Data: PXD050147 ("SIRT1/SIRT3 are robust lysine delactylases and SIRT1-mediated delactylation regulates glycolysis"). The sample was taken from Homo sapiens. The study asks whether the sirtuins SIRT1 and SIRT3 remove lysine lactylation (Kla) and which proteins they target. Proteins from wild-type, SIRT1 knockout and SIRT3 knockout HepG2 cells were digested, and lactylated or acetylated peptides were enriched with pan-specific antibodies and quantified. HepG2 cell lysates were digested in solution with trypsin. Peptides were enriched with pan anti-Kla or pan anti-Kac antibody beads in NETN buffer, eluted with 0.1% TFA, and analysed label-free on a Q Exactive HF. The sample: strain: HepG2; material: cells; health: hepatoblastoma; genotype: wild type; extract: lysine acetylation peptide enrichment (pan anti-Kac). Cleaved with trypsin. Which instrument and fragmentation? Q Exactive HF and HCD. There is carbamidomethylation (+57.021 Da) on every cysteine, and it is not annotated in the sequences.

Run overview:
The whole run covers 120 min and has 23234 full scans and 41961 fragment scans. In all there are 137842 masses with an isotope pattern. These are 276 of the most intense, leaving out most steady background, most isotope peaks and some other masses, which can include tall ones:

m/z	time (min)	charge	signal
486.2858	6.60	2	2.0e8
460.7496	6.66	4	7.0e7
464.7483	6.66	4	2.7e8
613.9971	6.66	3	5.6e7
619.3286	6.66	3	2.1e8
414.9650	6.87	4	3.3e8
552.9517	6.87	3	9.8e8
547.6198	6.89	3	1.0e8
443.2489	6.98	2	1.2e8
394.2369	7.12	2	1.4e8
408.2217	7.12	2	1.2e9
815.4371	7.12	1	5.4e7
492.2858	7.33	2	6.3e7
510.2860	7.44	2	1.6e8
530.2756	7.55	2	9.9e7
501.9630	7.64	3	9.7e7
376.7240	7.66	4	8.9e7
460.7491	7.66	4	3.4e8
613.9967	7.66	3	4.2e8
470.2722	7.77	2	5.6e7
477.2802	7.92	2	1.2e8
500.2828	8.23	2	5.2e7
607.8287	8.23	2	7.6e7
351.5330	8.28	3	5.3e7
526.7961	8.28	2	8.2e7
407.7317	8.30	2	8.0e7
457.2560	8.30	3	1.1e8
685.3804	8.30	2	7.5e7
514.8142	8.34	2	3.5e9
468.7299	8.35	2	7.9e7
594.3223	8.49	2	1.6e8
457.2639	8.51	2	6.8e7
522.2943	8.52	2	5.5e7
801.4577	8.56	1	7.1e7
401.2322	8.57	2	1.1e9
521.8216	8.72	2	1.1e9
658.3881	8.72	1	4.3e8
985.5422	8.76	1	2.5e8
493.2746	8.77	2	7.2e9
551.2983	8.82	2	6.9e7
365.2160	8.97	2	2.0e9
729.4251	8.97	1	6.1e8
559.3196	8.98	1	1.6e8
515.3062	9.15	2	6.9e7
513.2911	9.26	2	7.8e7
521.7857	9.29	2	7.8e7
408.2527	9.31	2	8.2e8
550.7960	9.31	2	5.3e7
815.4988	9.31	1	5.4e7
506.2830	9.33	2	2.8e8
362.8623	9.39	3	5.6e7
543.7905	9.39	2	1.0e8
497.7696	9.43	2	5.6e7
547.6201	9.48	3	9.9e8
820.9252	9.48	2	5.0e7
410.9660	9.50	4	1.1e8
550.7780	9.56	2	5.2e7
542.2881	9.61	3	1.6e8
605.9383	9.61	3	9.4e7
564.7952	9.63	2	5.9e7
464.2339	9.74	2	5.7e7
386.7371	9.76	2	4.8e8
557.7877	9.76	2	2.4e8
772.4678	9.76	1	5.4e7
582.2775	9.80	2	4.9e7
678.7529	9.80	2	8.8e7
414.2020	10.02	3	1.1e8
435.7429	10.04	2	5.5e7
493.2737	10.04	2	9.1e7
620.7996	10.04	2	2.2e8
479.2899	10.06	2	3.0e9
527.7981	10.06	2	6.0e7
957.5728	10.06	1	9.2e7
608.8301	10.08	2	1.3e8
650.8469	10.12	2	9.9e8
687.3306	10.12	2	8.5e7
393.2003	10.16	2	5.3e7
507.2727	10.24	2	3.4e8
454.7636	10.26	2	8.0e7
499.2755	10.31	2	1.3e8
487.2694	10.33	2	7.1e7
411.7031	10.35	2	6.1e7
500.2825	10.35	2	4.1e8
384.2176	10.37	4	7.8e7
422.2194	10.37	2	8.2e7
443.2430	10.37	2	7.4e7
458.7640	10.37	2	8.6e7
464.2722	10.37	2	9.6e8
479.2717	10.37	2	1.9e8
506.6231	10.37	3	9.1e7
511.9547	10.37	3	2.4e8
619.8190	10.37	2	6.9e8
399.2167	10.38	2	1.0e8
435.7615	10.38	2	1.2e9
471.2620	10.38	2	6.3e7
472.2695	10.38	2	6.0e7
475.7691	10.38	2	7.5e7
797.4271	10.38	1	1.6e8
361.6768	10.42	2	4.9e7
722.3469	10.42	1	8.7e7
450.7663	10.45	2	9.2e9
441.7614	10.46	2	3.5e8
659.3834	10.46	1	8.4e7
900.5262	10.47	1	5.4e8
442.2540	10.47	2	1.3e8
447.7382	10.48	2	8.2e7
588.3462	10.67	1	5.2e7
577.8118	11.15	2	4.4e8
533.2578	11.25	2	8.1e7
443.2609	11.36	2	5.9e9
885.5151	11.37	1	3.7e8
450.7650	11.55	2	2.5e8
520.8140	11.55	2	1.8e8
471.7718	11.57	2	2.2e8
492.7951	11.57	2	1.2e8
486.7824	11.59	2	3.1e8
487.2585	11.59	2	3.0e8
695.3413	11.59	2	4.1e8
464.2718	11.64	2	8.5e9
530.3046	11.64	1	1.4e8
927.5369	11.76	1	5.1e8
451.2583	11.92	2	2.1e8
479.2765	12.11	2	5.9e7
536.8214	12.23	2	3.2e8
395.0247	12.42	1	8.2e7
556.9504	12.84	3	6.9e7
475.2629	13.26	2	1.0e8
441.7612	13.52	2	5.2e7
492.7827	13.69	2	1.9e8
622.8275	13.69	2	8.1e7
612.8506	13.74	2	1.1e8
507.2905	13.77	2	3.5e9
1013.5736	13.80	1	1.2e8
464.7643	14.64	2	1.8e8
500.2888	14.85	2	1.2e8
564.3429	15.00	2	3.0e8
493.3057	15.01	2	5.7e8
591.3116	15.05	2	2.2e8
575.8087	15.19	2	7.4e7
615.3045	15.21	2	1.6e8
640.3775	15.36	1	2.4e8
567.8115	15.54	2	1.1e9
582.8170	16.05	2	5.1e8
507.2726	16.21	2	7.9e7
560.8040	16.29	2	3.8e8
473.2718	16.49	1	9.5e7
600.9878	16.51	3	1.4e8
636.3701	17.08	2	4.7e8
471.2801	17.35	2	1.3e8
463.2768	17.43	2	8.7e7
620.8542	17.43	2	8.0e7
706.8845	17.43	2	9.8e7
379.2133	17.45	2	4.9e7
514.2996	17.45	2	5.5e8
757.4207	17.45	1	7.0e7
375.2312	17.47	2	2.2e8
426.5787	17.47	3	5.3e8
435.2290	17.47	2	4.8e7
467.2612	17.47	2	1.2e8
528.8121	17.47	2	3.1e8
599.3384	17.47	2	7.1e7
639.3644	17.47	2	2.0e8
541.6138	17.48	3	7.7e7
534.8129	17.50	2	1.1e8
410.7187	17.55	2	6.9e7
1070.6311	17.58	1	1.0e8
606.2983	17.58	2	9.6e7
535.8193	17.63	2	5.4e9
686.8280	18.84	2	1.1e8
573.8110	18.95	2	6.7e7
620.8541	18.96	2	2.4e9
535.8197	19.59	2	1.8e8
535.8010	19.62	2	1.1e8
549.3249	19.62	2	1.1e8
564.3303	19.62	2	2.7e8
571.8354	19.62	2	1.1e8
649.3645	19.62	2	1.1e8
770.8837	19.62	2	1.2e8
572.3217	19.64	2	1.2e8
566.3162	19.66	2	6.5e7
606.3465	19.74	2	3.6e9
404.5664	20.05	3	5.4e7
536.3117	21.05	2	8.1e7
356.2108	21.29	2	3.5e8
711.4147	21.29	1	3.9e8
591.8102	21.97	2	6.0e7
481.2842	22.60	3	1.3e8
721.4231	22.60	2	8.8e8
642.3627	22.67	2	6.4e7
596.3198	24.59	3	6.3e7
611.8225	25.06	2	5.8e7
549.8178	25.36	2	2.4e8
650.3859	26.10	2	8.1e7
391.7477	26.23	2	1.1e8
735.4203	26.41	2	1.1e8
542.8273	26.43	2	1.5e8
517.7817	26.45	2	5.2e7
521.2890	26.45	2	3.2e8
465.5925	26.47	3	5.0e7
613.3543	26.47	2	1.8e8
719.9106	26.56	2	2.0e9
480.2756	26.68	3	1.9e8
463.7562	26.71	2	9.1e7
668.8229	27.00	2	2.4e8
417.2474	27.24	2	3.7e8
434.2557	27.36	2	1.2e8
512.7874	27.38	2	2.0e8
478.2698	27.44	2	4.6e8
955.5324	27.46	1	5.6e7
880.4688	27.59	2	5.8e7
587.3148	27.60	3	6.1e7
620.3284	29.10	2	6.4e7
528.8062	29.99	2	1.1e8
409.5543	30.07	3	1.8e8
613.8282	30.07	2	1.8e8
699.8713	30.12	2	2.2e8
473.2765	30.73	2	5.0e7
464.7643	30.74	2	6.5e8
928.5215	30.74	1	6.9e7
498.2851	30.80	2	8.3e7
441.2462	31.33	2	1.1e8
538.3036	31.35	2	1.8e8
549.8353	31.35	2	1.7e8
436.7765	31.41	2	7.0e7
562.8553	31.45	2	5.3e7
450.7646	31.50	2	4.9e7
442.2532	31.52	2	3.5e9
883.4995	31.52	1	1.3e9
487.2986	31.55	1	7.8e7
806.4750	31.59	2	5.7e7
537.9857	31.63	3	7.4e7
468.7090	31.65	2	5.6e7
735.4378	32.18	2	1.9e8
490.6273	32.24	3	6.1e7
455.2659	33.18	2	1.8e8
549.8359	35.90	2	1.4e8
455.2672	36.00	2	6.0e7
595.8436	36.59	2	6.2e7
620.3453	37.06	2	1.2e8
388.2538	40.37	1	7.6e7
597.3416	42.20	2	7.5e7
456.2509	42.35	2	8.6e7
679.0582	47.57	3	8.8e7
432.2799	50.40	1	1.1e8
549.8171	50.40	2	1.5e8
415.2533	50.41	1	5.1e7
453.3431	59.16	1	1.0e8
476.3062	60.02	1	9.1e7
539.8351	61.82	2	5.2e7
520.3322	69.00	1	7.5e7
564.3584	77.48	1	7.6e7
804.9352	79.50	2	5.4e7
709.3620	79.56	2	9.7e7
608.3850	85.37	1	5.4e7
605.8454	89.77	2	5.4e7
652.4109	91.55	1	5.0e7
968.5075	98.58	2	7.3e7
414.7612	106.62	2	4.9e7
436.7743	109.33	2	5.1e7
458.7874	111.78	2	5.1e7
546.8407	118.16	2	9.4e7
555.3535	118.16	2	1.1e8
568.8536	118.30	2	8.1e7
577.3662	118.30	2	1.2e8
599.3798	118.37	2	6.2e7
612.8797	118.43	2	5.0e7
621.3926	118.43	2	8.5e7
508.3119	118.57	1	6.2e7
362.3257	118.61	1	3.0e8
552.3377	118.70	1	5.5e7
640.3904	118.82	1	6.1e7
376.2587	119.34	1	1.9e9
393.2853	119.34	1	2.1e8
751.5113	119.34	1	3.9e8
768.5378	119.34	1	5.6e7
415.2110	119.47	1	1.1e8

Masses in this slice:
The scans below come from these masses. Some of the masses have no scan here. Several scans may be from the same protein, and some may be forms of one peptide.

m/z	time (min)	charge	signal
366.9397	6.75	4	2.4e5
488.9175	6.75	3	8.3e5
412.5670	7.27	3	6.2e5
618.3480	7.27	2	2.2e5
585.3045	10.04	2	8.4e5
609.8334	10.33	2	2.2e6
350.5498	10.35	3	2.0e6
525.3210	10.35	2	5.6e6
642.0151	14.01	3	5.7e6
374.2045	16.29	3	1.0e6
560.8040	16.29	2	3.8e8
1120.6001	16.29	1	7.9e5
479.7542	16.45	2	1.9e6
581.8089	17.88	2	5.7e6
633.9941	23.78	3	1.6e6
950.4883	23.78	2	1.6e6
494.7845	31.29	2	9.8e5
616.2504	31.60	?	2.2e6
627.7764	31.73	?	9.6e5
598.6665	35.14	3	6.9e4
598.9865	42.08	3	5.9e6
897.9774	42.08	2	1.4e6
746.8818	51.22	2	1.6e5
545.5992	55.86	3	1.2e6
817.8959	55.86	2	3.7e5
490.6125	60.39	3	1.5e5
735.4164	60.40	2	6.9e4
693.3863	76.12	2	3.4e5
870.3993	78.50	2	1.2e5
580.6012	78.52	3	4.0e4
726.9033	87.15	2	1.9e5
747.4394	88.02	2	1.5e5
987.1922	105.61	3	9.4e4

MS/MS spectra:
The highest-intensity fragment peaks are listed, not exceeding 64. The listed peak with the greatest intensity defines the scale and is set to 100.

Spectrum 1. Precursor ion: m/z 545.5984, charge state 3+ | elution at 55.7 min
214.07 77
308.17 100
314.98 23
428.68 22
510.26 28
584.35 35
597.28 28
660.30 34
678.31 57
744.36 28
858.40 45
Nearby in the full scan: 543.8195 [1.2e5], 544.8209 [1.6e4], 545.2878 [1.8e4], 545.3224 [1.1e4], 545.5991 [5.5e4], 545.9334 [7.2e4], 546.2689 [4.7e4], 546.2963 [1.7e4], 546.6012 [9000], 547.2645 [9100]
Explained peaks:
ion	m/z
b2	308.17
y4	510.26
y5	597.28
b6-H2O	660.30
b6	678.31
y6	744.36
y7	858.40
Putative IDs:
1. K(ac)HPDASVNFSEFSK: highly likely

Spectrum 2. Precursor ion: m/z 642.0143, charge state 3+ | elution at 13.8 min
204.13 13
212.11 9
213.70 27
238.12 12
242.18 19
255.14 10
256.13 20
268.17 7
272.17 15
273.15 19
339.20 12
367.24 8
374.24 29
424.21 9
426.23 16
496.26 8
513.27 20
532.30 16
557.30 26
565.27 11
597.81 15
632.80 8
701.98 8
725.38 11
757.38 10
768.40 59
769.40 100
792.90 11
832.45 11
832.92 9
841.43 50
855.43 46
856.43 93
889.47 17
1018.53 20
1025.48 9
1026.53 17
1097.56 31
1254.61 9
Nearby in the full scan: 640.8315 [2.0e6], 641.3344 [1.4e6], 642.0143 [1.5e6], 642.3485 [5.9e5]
Explained peaks:
ion	m/z
y2	204.13
b2	242.18
y3	374.24
y5	532.30
y16++	757.38
y17++	792.90
y9	832.45
y18-NH3++	832.92
y18++	841.43
y10	889.47
Putative IDs:
1. IKPAATSHVEGSGGVSAK(ac)GK isolated at M+1: highly likely

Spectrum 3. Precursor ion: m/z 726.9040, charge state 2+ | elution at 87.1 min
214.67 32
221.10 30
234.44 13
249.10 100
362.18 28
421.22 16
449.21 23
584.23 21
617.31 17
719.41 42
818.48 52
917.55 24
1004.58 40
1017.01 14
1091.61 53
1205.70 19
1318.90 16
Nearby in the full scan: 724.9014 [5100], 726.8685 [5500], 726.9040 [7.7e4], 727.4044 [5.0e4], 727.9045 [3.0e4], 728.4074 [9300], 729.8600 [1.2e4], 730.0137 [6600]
Explained peaks:
ion	m/z
a2	221.10
b2	249.10
b3	362.18
b4	449.21
b6-H2O	617.31
y5	719.41
y6	818.48
y7	917.55
y8	1004.58
y9	1091.61
Putative IDs:
1. (pyro)-QHLSSVVFIK(ac)NR: almost certain

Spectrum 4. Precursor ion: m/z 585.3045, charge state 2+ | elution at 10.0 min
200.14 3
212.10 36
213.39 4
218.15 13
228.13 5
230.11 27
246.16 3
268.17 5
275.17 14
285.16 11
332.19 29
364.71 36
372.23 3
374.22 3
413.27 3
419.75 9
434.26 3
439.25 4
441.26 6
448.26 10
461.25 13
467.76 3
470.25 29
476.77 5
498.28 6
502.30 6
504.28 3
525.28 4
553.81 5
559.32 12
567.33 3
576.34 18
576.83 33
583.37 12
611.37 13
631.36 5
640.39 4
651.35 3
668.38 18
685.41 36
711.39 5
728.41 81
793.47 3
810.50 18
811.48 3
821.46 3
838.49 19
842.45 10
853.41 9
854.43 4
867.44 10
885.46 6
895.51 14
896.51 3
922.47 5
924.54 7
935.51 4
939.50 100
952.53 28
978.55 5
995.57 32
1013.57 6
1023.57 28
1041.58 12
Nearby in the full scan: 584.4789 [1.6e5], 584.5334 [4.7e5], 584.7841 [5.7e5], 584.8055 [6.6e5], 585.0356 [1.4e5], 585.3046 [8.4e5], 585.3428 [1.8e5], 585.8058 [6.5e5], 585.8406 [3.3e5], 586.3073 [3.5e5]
Explained peaks:
ion	m/z
b2-H2O	212.10
b2	230.11
y2	246.16
internal-PK(ac)	268.17
y6++	364.71
y3	374.22
y4	461.25
y8++	470.25
y9-H2O++	525.28
y5	631.36
y6	728.41
y7	842.45
y8-NH3	922.47
y8	939.50
Putative IDs:
1. TQPNPK(ac)SQAR isolated at M+1: highly likely

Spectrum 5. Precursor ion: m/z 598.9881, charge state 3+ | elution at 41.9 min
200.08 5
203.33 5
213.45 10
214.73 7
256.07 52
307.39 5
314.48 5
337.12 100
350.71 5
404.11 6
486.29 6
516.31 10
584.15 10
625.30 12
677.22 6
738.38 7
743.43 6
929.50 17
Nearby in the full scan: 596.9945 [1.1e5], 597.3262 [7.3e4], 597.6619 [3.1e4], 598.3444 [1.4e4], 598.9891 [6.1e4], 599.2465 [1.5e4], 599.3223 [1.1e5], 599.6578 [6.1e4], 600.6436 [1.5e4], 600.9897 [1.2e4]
Explained peaks:
ion	m/z
y4	516.31
b5	625.30
b6	738.38
y6	743.43
y8	929.50
Putative IDs:
1. RPDQQLQGEGK(ac)IIDR: highly likely

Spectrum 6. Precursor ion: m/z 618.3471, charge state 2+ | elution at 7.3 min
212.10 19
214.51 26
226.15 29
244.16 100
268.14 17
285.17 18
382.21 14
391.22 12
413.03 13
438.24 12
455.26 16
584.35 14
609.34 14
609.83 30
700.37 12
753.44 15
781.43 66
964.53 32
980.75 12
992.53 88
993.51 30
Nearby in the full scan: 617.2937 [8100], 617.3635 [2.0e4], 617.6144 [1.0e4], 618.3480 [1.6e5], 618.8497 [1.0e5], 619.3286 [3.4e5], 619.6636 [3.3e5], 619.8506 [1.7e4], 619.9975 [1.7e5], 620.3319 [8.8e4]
Explained peaks:
ion	m/z
internal-PN	212.10
y2-H2O	226.15
y2	244.16
b2-NH3	268.14
b2	285.17
b3	382.21
b6++	391.22
y4-NH3	438.24
y4	455.26
p-H2O++	609.34
p-NH3++	609.83
b6	781.43
a8	964.53
b8	992.53
Putative IDs:
1. QRPK(ac)TQPNPK: highly likely

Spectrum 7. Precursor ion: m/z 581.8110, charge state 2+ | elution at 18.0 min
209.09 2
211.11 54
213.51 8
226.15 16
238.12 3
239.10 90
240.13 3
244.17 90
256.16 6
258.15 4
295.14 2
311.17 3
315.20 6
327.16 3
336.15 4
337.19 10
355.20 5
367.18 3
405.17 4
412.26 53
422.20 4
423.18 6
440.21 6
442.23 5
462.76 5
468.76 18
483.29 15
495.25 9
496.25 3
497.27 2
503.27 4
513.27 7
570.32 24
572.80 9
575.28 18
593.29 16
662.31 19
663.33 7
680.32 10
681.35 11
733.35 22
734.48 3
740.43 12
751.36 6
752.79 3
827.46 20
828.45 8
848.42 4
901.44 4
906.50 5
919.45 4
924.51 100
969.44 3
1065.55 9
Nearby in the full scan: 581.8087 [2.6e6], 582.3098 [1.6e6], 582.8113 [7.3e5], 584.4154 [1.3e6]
Explained peaks:
ion	m/z
y2-H2O	226.15
internal-APA	240.13
y2	244.17
internal-K(ac)S	258.15
y3	315.20
internal-SAPA	327.16
internal-APAP	337.19
b7-H2O++	367.18
b4-H2O	405.17
y4	412.26
b4	423.18
y5	483.29
internal-PAK(ac)SA	497.27
y10-H2O++	503.27
y6	570.32
p-H2O++	572.80
b5-H2O	575.28
b5	593.29
b6-H2O	662.31
b6	680.32
b7-H2O	733.35
y7	740.43
b7	751.36
b8	848.42
b9-H2O	901.44
b9	919.45
Putative IDs:
1. (ac)-PDPAK(ac)SAPAPK: almost certain

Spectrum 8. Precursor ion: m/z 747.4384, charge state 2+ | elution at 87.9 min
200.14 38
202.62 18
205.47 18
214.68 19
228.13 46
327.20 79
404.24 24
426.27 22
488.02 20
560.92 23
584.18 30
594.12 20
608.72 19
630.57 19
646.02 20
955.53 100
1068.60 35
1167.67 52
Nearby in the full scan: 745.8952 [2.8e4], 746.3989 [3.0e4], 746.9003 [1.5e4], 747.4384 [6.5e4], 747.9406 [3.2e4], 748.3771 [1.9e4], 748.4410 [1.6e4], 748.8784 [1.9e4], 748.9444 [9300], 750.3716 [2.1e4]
Explained peaks:
ion	m/z
a2	200.14
b2	228.13
b3	327.20
b4	426.27
y8	955.53
y9	1068.60
y10	1167.67
Putative IDs:
1. NLVVIPK(ac)SVTPER: highly likely

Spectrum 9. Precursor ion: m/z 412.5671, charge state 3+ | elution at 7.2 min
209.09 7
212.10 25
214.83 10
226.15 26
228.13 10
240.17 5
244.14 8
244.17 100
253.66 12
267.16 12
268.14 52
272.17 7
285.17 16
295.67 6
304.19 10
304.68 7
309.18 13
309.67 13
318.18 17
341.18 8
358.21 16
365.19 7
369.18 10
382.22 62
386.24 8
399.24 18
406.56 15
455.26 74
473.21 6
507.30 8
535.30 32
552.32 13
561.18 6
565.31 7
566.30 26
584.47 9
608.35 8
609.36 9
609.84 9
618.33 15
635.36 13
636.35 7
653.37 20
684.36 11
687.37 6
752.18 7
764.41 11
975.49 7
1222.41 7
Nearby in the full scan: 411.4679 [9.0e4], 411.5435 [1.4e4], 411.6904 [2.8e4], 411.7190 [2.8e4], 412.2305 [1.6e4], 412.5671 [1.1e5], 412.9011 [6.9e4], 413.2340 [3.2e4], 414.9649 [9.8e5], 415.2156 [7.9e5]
The same neutral mass as scan 6, at another charge and at about the same time. Shared peaks include that scan's b2, b3, y2 and y4.
Explained peaks:
ion	m/z
internal-PN	212.10
y2-H2O	226.15
y4++	228.13
y2	244.17
b2-H2O	267.16
b2-NH3	268.14
b2	285.17
b5-H2O++	318.18
y3-NH3	341.18
y3	358.21
b3-NH3	365.19
b3	382.22
p-H2O+++	406.56
y4	455.26
b4-NH3	535.30
b4	552.32
y5-NH3	566.30
b5-H2O	635.36
b5-NH3	636.35
b5	653.37
y6	684.36
b6-NH3	764.41
b8-NH3	975.49
Putative IDs:
1. QRPK(ac)TQPNPK: almost certain

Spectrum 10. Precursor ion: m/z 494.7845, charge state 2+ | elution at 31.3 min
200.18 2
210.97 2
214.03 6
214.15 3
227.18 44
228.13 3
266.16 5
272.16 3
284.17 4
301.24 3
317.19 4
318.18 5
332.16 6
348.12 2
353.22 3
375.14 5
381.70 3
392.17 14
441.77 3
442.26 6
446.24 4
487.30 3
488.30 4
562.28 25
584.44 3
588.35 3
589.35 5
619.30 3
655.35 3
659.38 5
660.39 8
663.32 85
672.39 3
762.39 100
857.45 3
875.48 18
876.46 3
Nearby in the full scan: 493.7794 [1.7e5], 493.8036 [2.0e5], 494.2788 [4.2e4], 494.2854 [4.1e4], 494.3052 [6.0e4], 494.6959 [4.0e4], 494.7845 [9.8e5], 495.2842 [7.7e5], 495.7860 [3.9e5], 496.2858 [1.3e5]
Explained peaks:
ion	m/z
b2	227.18
internal-TK(ac)	272.16
y5++	332.16
y3-NH3	375.14
y6++	381.70
y3	392.17
y4	562.28
y5	663.32
y6	762.39
y7	875.48
Putative IDs:
1. LLVTK(ac)CGR: highly likely

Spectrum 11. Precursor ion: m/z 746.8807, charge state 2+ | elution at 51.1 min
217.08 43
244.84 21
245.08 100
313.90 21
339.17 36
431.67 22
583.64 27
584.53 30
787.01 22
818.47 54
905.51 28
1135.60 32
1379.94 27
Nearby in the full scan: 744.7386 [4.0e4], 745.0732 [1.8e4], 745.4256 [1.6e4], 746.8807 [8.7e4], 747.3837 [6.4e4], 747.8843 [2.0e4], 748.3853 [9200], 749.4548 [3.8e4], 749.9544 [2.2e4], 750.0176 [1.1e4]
Explained peaks:
ion	m/z
a2	217.08
b2	245.08
y6	818.47
y7	905.51
y9	1135.60
Putative IDs:
1. DELTESPK(ac)YIQK: highly likely

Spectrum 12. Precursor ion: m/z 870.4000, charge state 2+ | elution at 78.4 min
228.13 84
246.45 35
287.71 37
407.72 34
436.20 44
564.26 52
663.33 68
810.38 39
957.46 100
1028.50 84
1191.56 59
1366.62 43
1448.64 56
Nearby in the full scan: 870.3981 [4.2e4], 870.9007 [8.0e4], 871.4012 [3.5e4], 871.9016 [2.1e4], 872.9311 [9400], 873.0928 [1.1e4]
Explained peaks:
ion	m/z
b2	228.13
y3	436.20
y4	564.26
y5	663.33
y6	810.38
y7	957.46
y8	1028.50
y9	1191.56
Putative IDs:
1. GK(ac)M(ox)SSYAFFVQTCR: almost certain

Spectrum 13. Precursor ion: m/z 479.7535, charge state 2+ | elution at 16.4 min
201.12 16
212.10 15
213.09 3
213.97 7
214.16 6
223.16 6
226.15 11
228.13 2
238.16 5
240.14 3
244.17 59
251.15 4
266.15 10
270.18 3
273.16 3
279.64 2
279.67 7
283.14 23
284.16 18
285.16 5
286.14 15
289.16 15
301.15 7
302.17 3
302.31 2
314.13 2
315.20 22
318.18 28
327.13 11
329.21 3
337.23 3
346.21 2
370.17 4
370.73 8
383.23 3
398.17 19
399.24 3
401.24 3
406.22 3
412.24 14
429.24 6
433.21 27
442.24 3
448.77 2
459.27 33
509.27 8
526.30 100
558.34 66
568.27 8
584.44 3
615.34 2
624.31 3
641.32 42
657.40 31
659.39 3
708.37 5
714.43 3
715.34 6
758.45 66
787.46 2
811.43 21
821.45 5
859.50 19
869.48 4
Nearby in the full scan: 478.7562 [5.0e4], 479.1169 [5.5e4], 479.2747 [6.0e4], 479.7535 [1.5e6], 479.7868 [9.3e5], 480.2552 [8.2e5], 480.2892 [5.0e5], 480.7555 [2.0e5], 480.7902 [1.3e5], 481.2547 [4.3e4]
Explained peaks:
ion	m/z
y2-H2O	226.15
y2	244.17
internal-PNA	283.14
b2-NH3	301.15
y3	315.20
b2	318.18
internal-DPN	327.13
internal-DPNA	398.17
y7++	406.22
y4	429.24
b3	433.21
y5-NH3	509.27
y5	526.30
y6	641.32
b6	715.34
y7	811.43
Putative IDs:
1. FK(ac)DPNAPK: almost certain

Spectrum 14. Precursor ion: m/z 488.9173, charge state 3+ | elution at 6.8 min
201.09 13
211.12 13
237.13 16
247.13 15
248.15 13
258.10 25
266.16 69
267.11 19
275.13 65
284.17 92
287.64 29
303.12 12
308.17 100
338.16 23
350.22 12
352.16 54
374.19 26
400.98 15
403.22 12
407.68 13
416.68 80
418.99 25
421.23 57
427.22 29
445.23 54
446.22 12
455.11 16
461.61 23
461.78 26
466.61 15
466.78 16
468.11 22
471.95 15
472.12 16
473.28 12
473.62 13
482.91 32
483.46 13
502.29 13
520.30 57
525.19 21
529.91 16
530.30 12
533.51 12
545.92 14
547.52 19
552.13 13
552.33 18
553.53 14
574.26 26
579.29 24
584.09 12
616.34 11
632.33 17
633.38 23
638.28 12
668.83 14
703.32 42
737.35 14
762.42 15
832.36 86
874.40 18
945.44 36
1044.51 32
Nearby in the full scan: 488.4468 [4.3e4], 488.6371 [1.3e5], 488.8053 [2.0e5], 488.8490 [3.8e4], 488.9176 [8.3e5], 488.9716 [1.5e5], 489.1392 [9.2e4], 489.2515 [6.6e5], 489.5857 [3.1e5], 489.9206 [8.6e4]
Explained peaks:
ion	m/z
y3++	211.12
internal-VH	237.13
internal-HH-CO	247.13
y2-H2O	266.16
internal-HE	267.11
internal-HH	275.13
y2	284.17
b4++	287.64
b2	308.17
internal-IVH	350.22
b5++	352.16
internal-VHH	374.19
y3-H2O	403.22
b6-H2O++	407.68
b6++	416.68
y3	421.23
b3-H2O	427.22
b3	445.23
p-H2O+++	482.91
y4-H2O	502.29
y4	520.30
internal-HEEE	525.19
y9++	579.29
y5	633.38
b5	703.32
y6	762.42
b6	832.36
b7	945.44
b8	1044.51
Putative IDs:
1. K(ac)HHEEEIVHHK: almost certain

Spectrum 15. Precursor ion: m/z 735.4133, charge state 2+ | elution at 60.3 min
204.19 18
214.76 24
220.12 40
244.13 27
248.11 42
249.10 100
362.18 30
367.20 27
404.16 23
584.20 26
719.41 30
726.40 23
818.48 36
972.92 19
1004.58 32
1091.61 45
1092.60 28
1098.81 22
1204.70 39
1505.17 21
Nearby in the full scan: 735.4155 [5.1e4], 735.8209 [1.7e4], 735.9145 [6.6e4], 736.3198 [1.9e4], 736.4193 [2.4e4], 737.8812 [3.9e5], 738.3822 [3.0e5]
Against scan 3, the neutral mass is about 17.02 Da heavier. Shared peaks include that scan's y5, y6, y8 and y9.
Explained peaks:
ion	m/z
b2-H2O	248.11
b2-NH3	249.10
b3-NH3	362.18
b7-H2O++	367.20
y5	719.41
p-H2O++	726.40
y6	818.48
y8	1004.58
y9	1091.61
y10	1204.70
Putative IDs:
1. QHLSSVVFIK(ac)NR: highly likely

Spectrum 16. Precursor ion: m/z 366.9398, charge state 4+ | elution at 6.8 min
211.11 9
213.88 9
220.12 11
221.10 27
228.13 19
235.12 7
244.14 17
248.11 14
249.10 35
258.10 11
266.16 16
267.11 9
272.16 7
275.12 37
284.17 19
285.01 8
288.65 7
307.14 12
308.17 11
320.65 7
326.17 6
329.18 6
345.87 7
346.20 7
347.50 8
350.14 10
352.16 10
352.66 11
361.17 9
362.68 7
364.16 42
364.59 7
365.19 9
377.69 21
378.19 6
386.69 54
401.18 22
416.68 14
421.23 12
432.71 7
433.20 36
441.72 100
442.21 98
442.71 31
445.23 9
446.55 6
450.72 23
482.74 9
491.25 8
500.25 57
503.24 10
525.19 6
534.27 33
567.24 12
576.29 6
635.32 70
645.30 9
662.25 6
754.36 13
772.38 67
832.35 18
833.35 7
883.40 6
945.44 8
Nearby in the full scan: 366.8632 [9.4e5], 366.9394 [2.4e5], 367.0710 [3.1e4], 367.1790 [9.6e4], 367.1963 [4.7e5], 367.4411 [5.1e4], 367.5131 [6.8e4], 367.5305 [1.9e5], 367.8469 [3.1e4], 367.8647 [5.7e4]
Same neutral mass as scan 14, at another charge and at about the same time. Recurring here: scan 14's b2, b3, b5++, b6, b6++, b7, y2 and y3.
Explained peaks:
ion	m/z
y2-H2O	266.16
y2	284.17
b2	308.17
b5++	352.16
p-NH3++++	362.68
b6++	416.68
y3	421.23
b3	445.23
b6	832.35
b7	945.44
Putative IDs:
1. K(ac)HHEEEIVHHK: highly likely

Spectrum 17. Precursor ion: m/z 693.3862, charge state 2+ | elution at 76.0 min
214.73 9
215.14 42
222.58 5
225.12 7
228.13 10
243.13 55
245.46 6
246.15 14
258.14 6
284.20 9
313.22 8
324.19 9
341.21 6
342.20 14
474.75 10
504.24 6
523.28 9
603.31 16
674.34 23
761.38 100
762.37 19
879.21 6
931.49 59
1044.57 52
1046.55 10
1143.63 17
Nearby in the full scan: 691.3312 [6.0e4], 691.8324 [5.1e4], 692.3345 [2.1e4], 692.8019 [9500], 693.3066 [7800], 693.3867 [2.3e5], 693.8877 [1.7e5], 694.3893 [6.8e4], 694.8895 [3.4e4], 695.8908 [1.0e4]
Explained peaks:
ion	m/z
a2	215.14
b2-H2O	225.12
b2	243.13
internal-LK(ac)	284.20
b3-H2O	324.19
b3	342.20
y4	504.24
y5	603.31
y6	674.34
y7	761.38
y8	931.49
y9	1044.57
y10	1143.63
Putative IDs:
1. ELVLK(ac)SAVEAER: almost certain

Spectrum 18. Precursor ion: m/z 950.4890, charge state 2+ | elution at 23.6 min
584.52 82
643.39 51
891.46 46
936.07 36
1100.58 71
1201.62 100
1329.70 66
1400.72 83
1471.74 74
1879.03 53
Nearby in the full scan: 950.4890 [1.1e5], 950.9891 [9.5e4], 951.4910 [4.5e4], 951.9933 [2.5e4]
Explained peaks:
ion	m/z
y5	643.39
y10	1100.58
y11	1201.62
y12	1329.70
y13	1400.72
y14	1471.74
Putative IDs:
1. SAAQAAAQTNSNAAGK(ac)QLR: highly likely

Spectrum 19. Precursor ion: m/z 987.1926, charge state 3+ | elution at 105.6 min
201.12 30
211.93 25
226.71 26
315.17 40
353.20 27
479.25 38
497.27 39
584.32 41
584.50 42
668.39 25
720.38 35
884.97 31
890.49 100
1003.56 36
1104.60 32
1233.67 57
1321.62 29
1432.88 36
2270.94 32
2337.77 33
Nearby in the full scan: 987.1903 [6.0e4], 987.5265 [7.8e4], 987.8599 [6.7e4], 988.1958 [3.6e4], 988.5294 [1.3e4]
Explained peaks:
ion	m/z
b2	201.12
internal-SGK(ac)	315.17
y5	479.25
b5-H2O	497.27
y7	720.38
y9	890.49
y10	1003.56
y12	1233.67
Putative IDs:
1. SLSGK(ac)PSGSLGIVSNNSVETIGLLQSTSGK: about even

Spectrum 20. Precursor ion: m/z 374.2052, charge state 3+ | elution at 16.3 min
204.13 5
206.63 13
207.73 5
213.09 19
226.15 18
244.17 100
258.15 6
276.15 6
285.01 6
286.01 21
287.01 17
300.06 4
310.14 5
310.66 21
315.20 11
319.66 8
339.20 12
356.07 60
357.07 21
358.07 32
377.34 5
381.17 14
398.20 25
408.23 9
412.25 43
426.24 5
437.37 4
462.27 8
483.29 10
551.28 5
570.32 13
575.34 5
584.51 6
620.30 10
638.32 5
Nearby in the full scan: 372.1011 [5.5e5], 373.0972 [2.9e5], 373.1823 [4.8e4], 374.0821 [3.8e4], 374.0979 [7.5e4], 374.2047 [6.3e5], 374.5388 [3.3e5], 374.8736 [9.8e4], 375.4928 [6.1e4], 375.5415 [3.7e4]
Compared with scan 7, the neutral mass is about 42.01 Da lighter. Recurring here: that scan's y2, y3, y4, y5 and y6. Moved by the same mass: scan 7's b4 to 381.17, b5 to 551.28, b6 to 638.32.
Explained peaks:
ion	m/z
y4++	206.63
b2	213.09
y2-H2O	226.15
y2	244.17
b5++	276.15
b3	310.14
b6-H2O++	310.66
y3	315.20
b6++	319.66
internal-PAK(ac)	339.20
b4	381.17
y4	412.25
internal-PAK(ac)S	426.24
y5	483.29
b5	551.28
y6	570.32
b6-H2O	620.30
b6	638.32
Putative IDs:
1. PDPAK(ac)SAPAPK: almost certain

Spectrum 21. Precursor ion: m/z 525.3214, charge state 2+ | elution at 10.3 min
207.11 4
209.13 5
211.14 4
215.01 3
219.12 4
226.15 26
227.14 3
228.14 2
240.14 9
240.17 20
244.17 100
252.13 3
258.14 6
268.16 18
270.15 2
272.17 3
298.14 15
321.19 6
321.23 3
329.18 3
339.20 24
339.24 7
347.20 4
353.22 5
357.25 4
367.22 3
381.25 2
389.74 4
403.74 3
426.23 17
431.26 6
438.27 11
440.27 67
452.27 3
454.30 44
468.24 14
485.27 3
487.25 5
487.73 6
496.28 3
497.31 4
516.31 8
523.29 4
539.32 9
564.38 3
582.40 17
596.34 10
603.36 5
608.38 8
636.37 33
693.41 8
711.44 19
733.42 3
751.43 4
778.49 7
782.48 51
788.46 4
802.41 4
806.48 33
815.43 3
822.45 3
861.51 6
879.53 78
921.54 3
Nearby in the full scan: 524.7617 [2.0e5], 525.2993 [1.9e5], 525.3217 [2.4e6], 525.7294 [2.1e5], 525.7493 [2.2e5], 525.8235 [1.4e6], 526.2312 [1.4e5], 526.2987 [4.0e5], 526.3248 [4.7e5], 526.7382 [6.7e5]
Explained peaks:
ion	m/z
internal-PL	211.14
y2-H2O	226.15
y2-NH3	227.14
a2	240.17
y2	244.17
internal-EK	258.14
b2	268.16
internal-PAE	298.14
b3-H2O	321.19
internal-AEK	329.18
b3	339.20
y3-H2O	339.24
b6++	347.20
y3	357.25
b7++	403.74
internal-PAEK	426.23
y8-H2O++	431.26
y8++	440.27
b8++	452.27
y4	454.30
p-H2O++	516.31
internal-PAEKP	523.29
y5	582.40
b5	596.34
internal-PAEKPL	636.37
y6	711.44
y7	782.48
b7-H2O	788.46
b7	806.48
y8-H2O	861.51
y8	879.53
Putative IDs:
1. K(ac)PAEKPLPK: almost certain

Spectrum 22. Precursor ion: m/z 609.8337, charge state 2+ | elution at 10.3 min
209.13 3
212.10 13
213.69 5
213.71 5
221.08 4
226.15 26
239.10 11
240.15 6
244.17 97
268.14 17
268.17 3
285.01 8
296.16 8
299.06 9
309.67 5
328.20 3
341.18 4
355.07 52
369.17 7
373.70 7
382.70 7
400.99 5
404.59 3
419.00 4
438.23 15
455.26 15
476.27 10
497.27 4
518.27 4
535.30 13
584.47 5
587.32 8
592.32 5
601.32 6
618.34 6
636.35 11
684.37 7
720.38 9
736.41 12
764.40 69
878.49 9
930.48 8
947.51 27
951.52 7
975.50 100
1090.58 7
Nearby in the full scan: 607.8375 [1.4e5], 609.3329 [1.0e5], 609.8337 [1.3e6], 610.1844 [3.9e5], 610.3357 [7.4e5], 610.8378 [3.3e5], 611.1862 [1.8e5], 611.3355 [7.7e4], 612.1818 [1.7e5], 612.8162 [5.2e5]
Against scan 9, the neutral mass is about 17.03 Da lighter. Recurring here: scan 9's y2, y4 and y6. Shifted by that mass: scan 9's b2 to 268.14, b4 to 535.30, b5 to 636.35.
Explained peaks:
ion	m/z
internal-PN	212.10
y2-H2O	226.15
a2	240.15
y2	244.17
b2	268.14
b5-H2O++	309.67
y3-NH3	341.18
b6-H2O++	373.70
b6++	382.70
y4-NH3	438.23
y4	455.26
y8++	476.27
b4-NH3	518.27
b4	535.30
p-NH3++	601.32
b5-H2O	618.34
b5	636.35
y6	684.37
a6	736.41
b6	764.40
a8	947.51
y8	951.52
b8	975.50
Putative IDs:
1. (pyro)-QRPK(ac)TQPNPK: almost certain

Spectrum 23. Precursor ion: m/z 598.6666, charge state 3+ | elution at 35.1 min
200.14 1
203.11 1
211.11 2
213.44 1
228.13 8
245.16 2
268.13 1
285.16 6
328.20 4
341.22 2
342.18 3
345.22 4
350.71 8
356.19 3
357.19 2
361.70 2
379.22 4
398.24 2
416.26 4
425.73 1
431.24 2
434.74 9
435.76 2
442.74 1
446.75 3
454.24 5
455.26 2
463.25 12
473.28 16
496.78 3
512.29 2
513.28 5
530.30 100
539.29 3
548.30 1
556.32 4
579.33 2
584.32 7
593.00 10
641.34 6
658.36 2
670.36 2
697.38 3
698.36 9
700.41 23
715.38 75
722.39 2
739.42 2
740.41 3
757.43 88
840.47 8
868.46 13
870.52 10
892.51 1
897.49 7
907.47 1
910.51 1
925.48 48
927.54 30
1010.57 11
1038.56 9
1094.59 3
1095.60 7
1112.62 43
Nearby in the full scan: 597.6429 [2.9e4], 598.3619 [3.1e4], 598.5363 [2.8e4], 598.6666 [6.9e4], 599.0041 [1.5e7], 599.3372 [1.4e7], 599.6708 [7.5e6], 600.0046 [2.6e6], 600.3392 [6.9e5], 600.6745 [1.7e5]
Explained peaks: -
Putative IDs: not identified

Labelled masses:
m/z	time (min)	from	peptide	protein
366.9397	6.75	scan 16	K(ac)HHEEEIVHHK	ATP5IF1
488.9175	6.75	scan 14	K(ac)HHEEEIVHHK	ATP5IF1
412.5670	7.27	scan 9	QRPK(ac)TQPNPK	ZNF512
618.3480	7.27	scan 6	QRPK(ac)TQPNPK	ZNF512
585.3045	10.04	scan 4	TQPNPK(ac)SQAR isolated at M+1	ZNF512
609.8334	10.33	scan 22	(pyro)-QRPK(ac)TQPNPK	ZNF512
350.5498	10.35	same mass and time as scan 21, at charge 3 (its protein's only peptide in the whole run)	K(ac)PAEKPLPK	HDGFL2 (rests on one peptide)
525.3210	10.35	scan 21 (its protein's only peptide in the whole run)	K(ac)PAEKPLPK	HDGFL2 (rests on one peptide)
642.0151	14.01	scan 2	IKPAATSHVEGSGGVSAK(ac)GK isolated at M+1	ZNF512
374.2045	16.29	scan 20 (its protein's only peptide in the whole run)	PDPAK(ac)SAPAPK	H2BC9 (or a close relative) (rests on one peptide)
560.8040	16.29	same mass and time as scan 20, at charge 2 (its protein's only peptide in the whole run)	PDPAK(ac)SAPAPK	H2BC9 (or a close relative) (rests on one peptide)
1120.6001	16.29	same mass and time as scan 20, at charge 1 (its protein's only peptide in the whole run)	PDPAK(ac)SAPAPK	H2BC9 (or a close relative) (rests on one peptide)
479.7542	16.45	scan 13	FK(ac)DPNAPK	HMGB1 (or a close relative)
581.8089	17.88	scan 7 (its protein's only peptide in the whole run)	(ac)-PDPAK(ac)SAPAPK	H2BC9 (or a close relative) (rests on one peptide)
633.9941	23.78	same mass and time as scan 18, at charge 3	SAAQAAAQTNSNAAGK(ac)QLR	SERBP1
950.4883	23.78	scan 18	SAAQAAAQTNSNAAGK(ac)QLR	SERBP1
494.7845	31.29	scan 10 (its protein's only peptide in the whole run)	LLVTK(ac)CGR	EXOSC3 (rests on one peptide)
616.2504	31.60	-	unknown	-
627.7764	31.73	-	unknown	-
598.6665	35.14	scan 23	unknown	-
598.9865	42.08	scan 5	RPDQQLQGEGK(ac)IIDR	SERBP1
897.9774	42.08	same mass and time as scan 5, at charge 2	RPDQQLQGEGK(ac)IIDR	SERBP1
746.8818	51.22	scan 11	DELTESPK(ac)YIQK	SERBP1
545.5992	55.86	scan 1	K(ac)HPDASVNFSEFSK	HMGB1
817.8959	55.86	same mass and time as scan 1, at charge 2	K(ac)HPDASVNFSEFSK	HMGB1
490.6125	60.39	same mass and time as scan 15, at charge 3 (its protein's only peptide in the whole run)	QHLSSVVFIK(ac)NR	EEF1E1 (rests on one peptide)
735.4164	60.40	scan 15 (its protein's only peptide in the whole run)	QHLSSVVFIK(ac)NR	EEF1E1 (rests on one peptide)
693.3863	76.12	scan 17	ELVLK(ac)SAVEAER	RPN1
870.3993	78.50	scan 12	GK(ac)M(ox)SSYAFFVQTCR	HMGB1 (or a close relative)
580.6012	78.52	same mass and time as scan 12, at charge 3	GK(ac)M(ox)SSYAFFVQTCR	HMGB1 (or a close relative)
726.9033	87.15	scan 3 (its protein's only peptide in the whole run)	(pyro)-QHLSSVVFIK(ac)NR	EEF1E1 (rests on one peptide)
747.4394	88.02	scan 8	NLVVIPK(ac)SVTPER	AKR1B1
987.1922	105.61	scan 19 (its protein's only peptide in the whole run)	SLSGK(ac)PSGSLGIVSNNSVETIGLLQSTSGK (uncertain)	ZNF281, if the peptide is right (rests on one peptide)

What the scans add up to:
- Scans 1, 12 and 13: 3 peptides of High mobility group protein B1 (HMGB1, P09429). These scans cover residues 11-24, 30-43 and 89-96 of its 215 residues. 2 of the peptides could also come from a close relative.
- Scans 2, 4, 6, 9 and 22: 3 peptides of Zinc finger protein 512 (ZNF512, Q96ME7). These scans cover residues 83-102 and 128-141 of its 567 residues.
- Scans 5, 11 and 18: 3 peptides of SERPINE1 mRNA-binding protein 1 (SERBP1, Q8NC51). These scans cover residues 53-71, 112-126 and 229-240 of its 408 residues.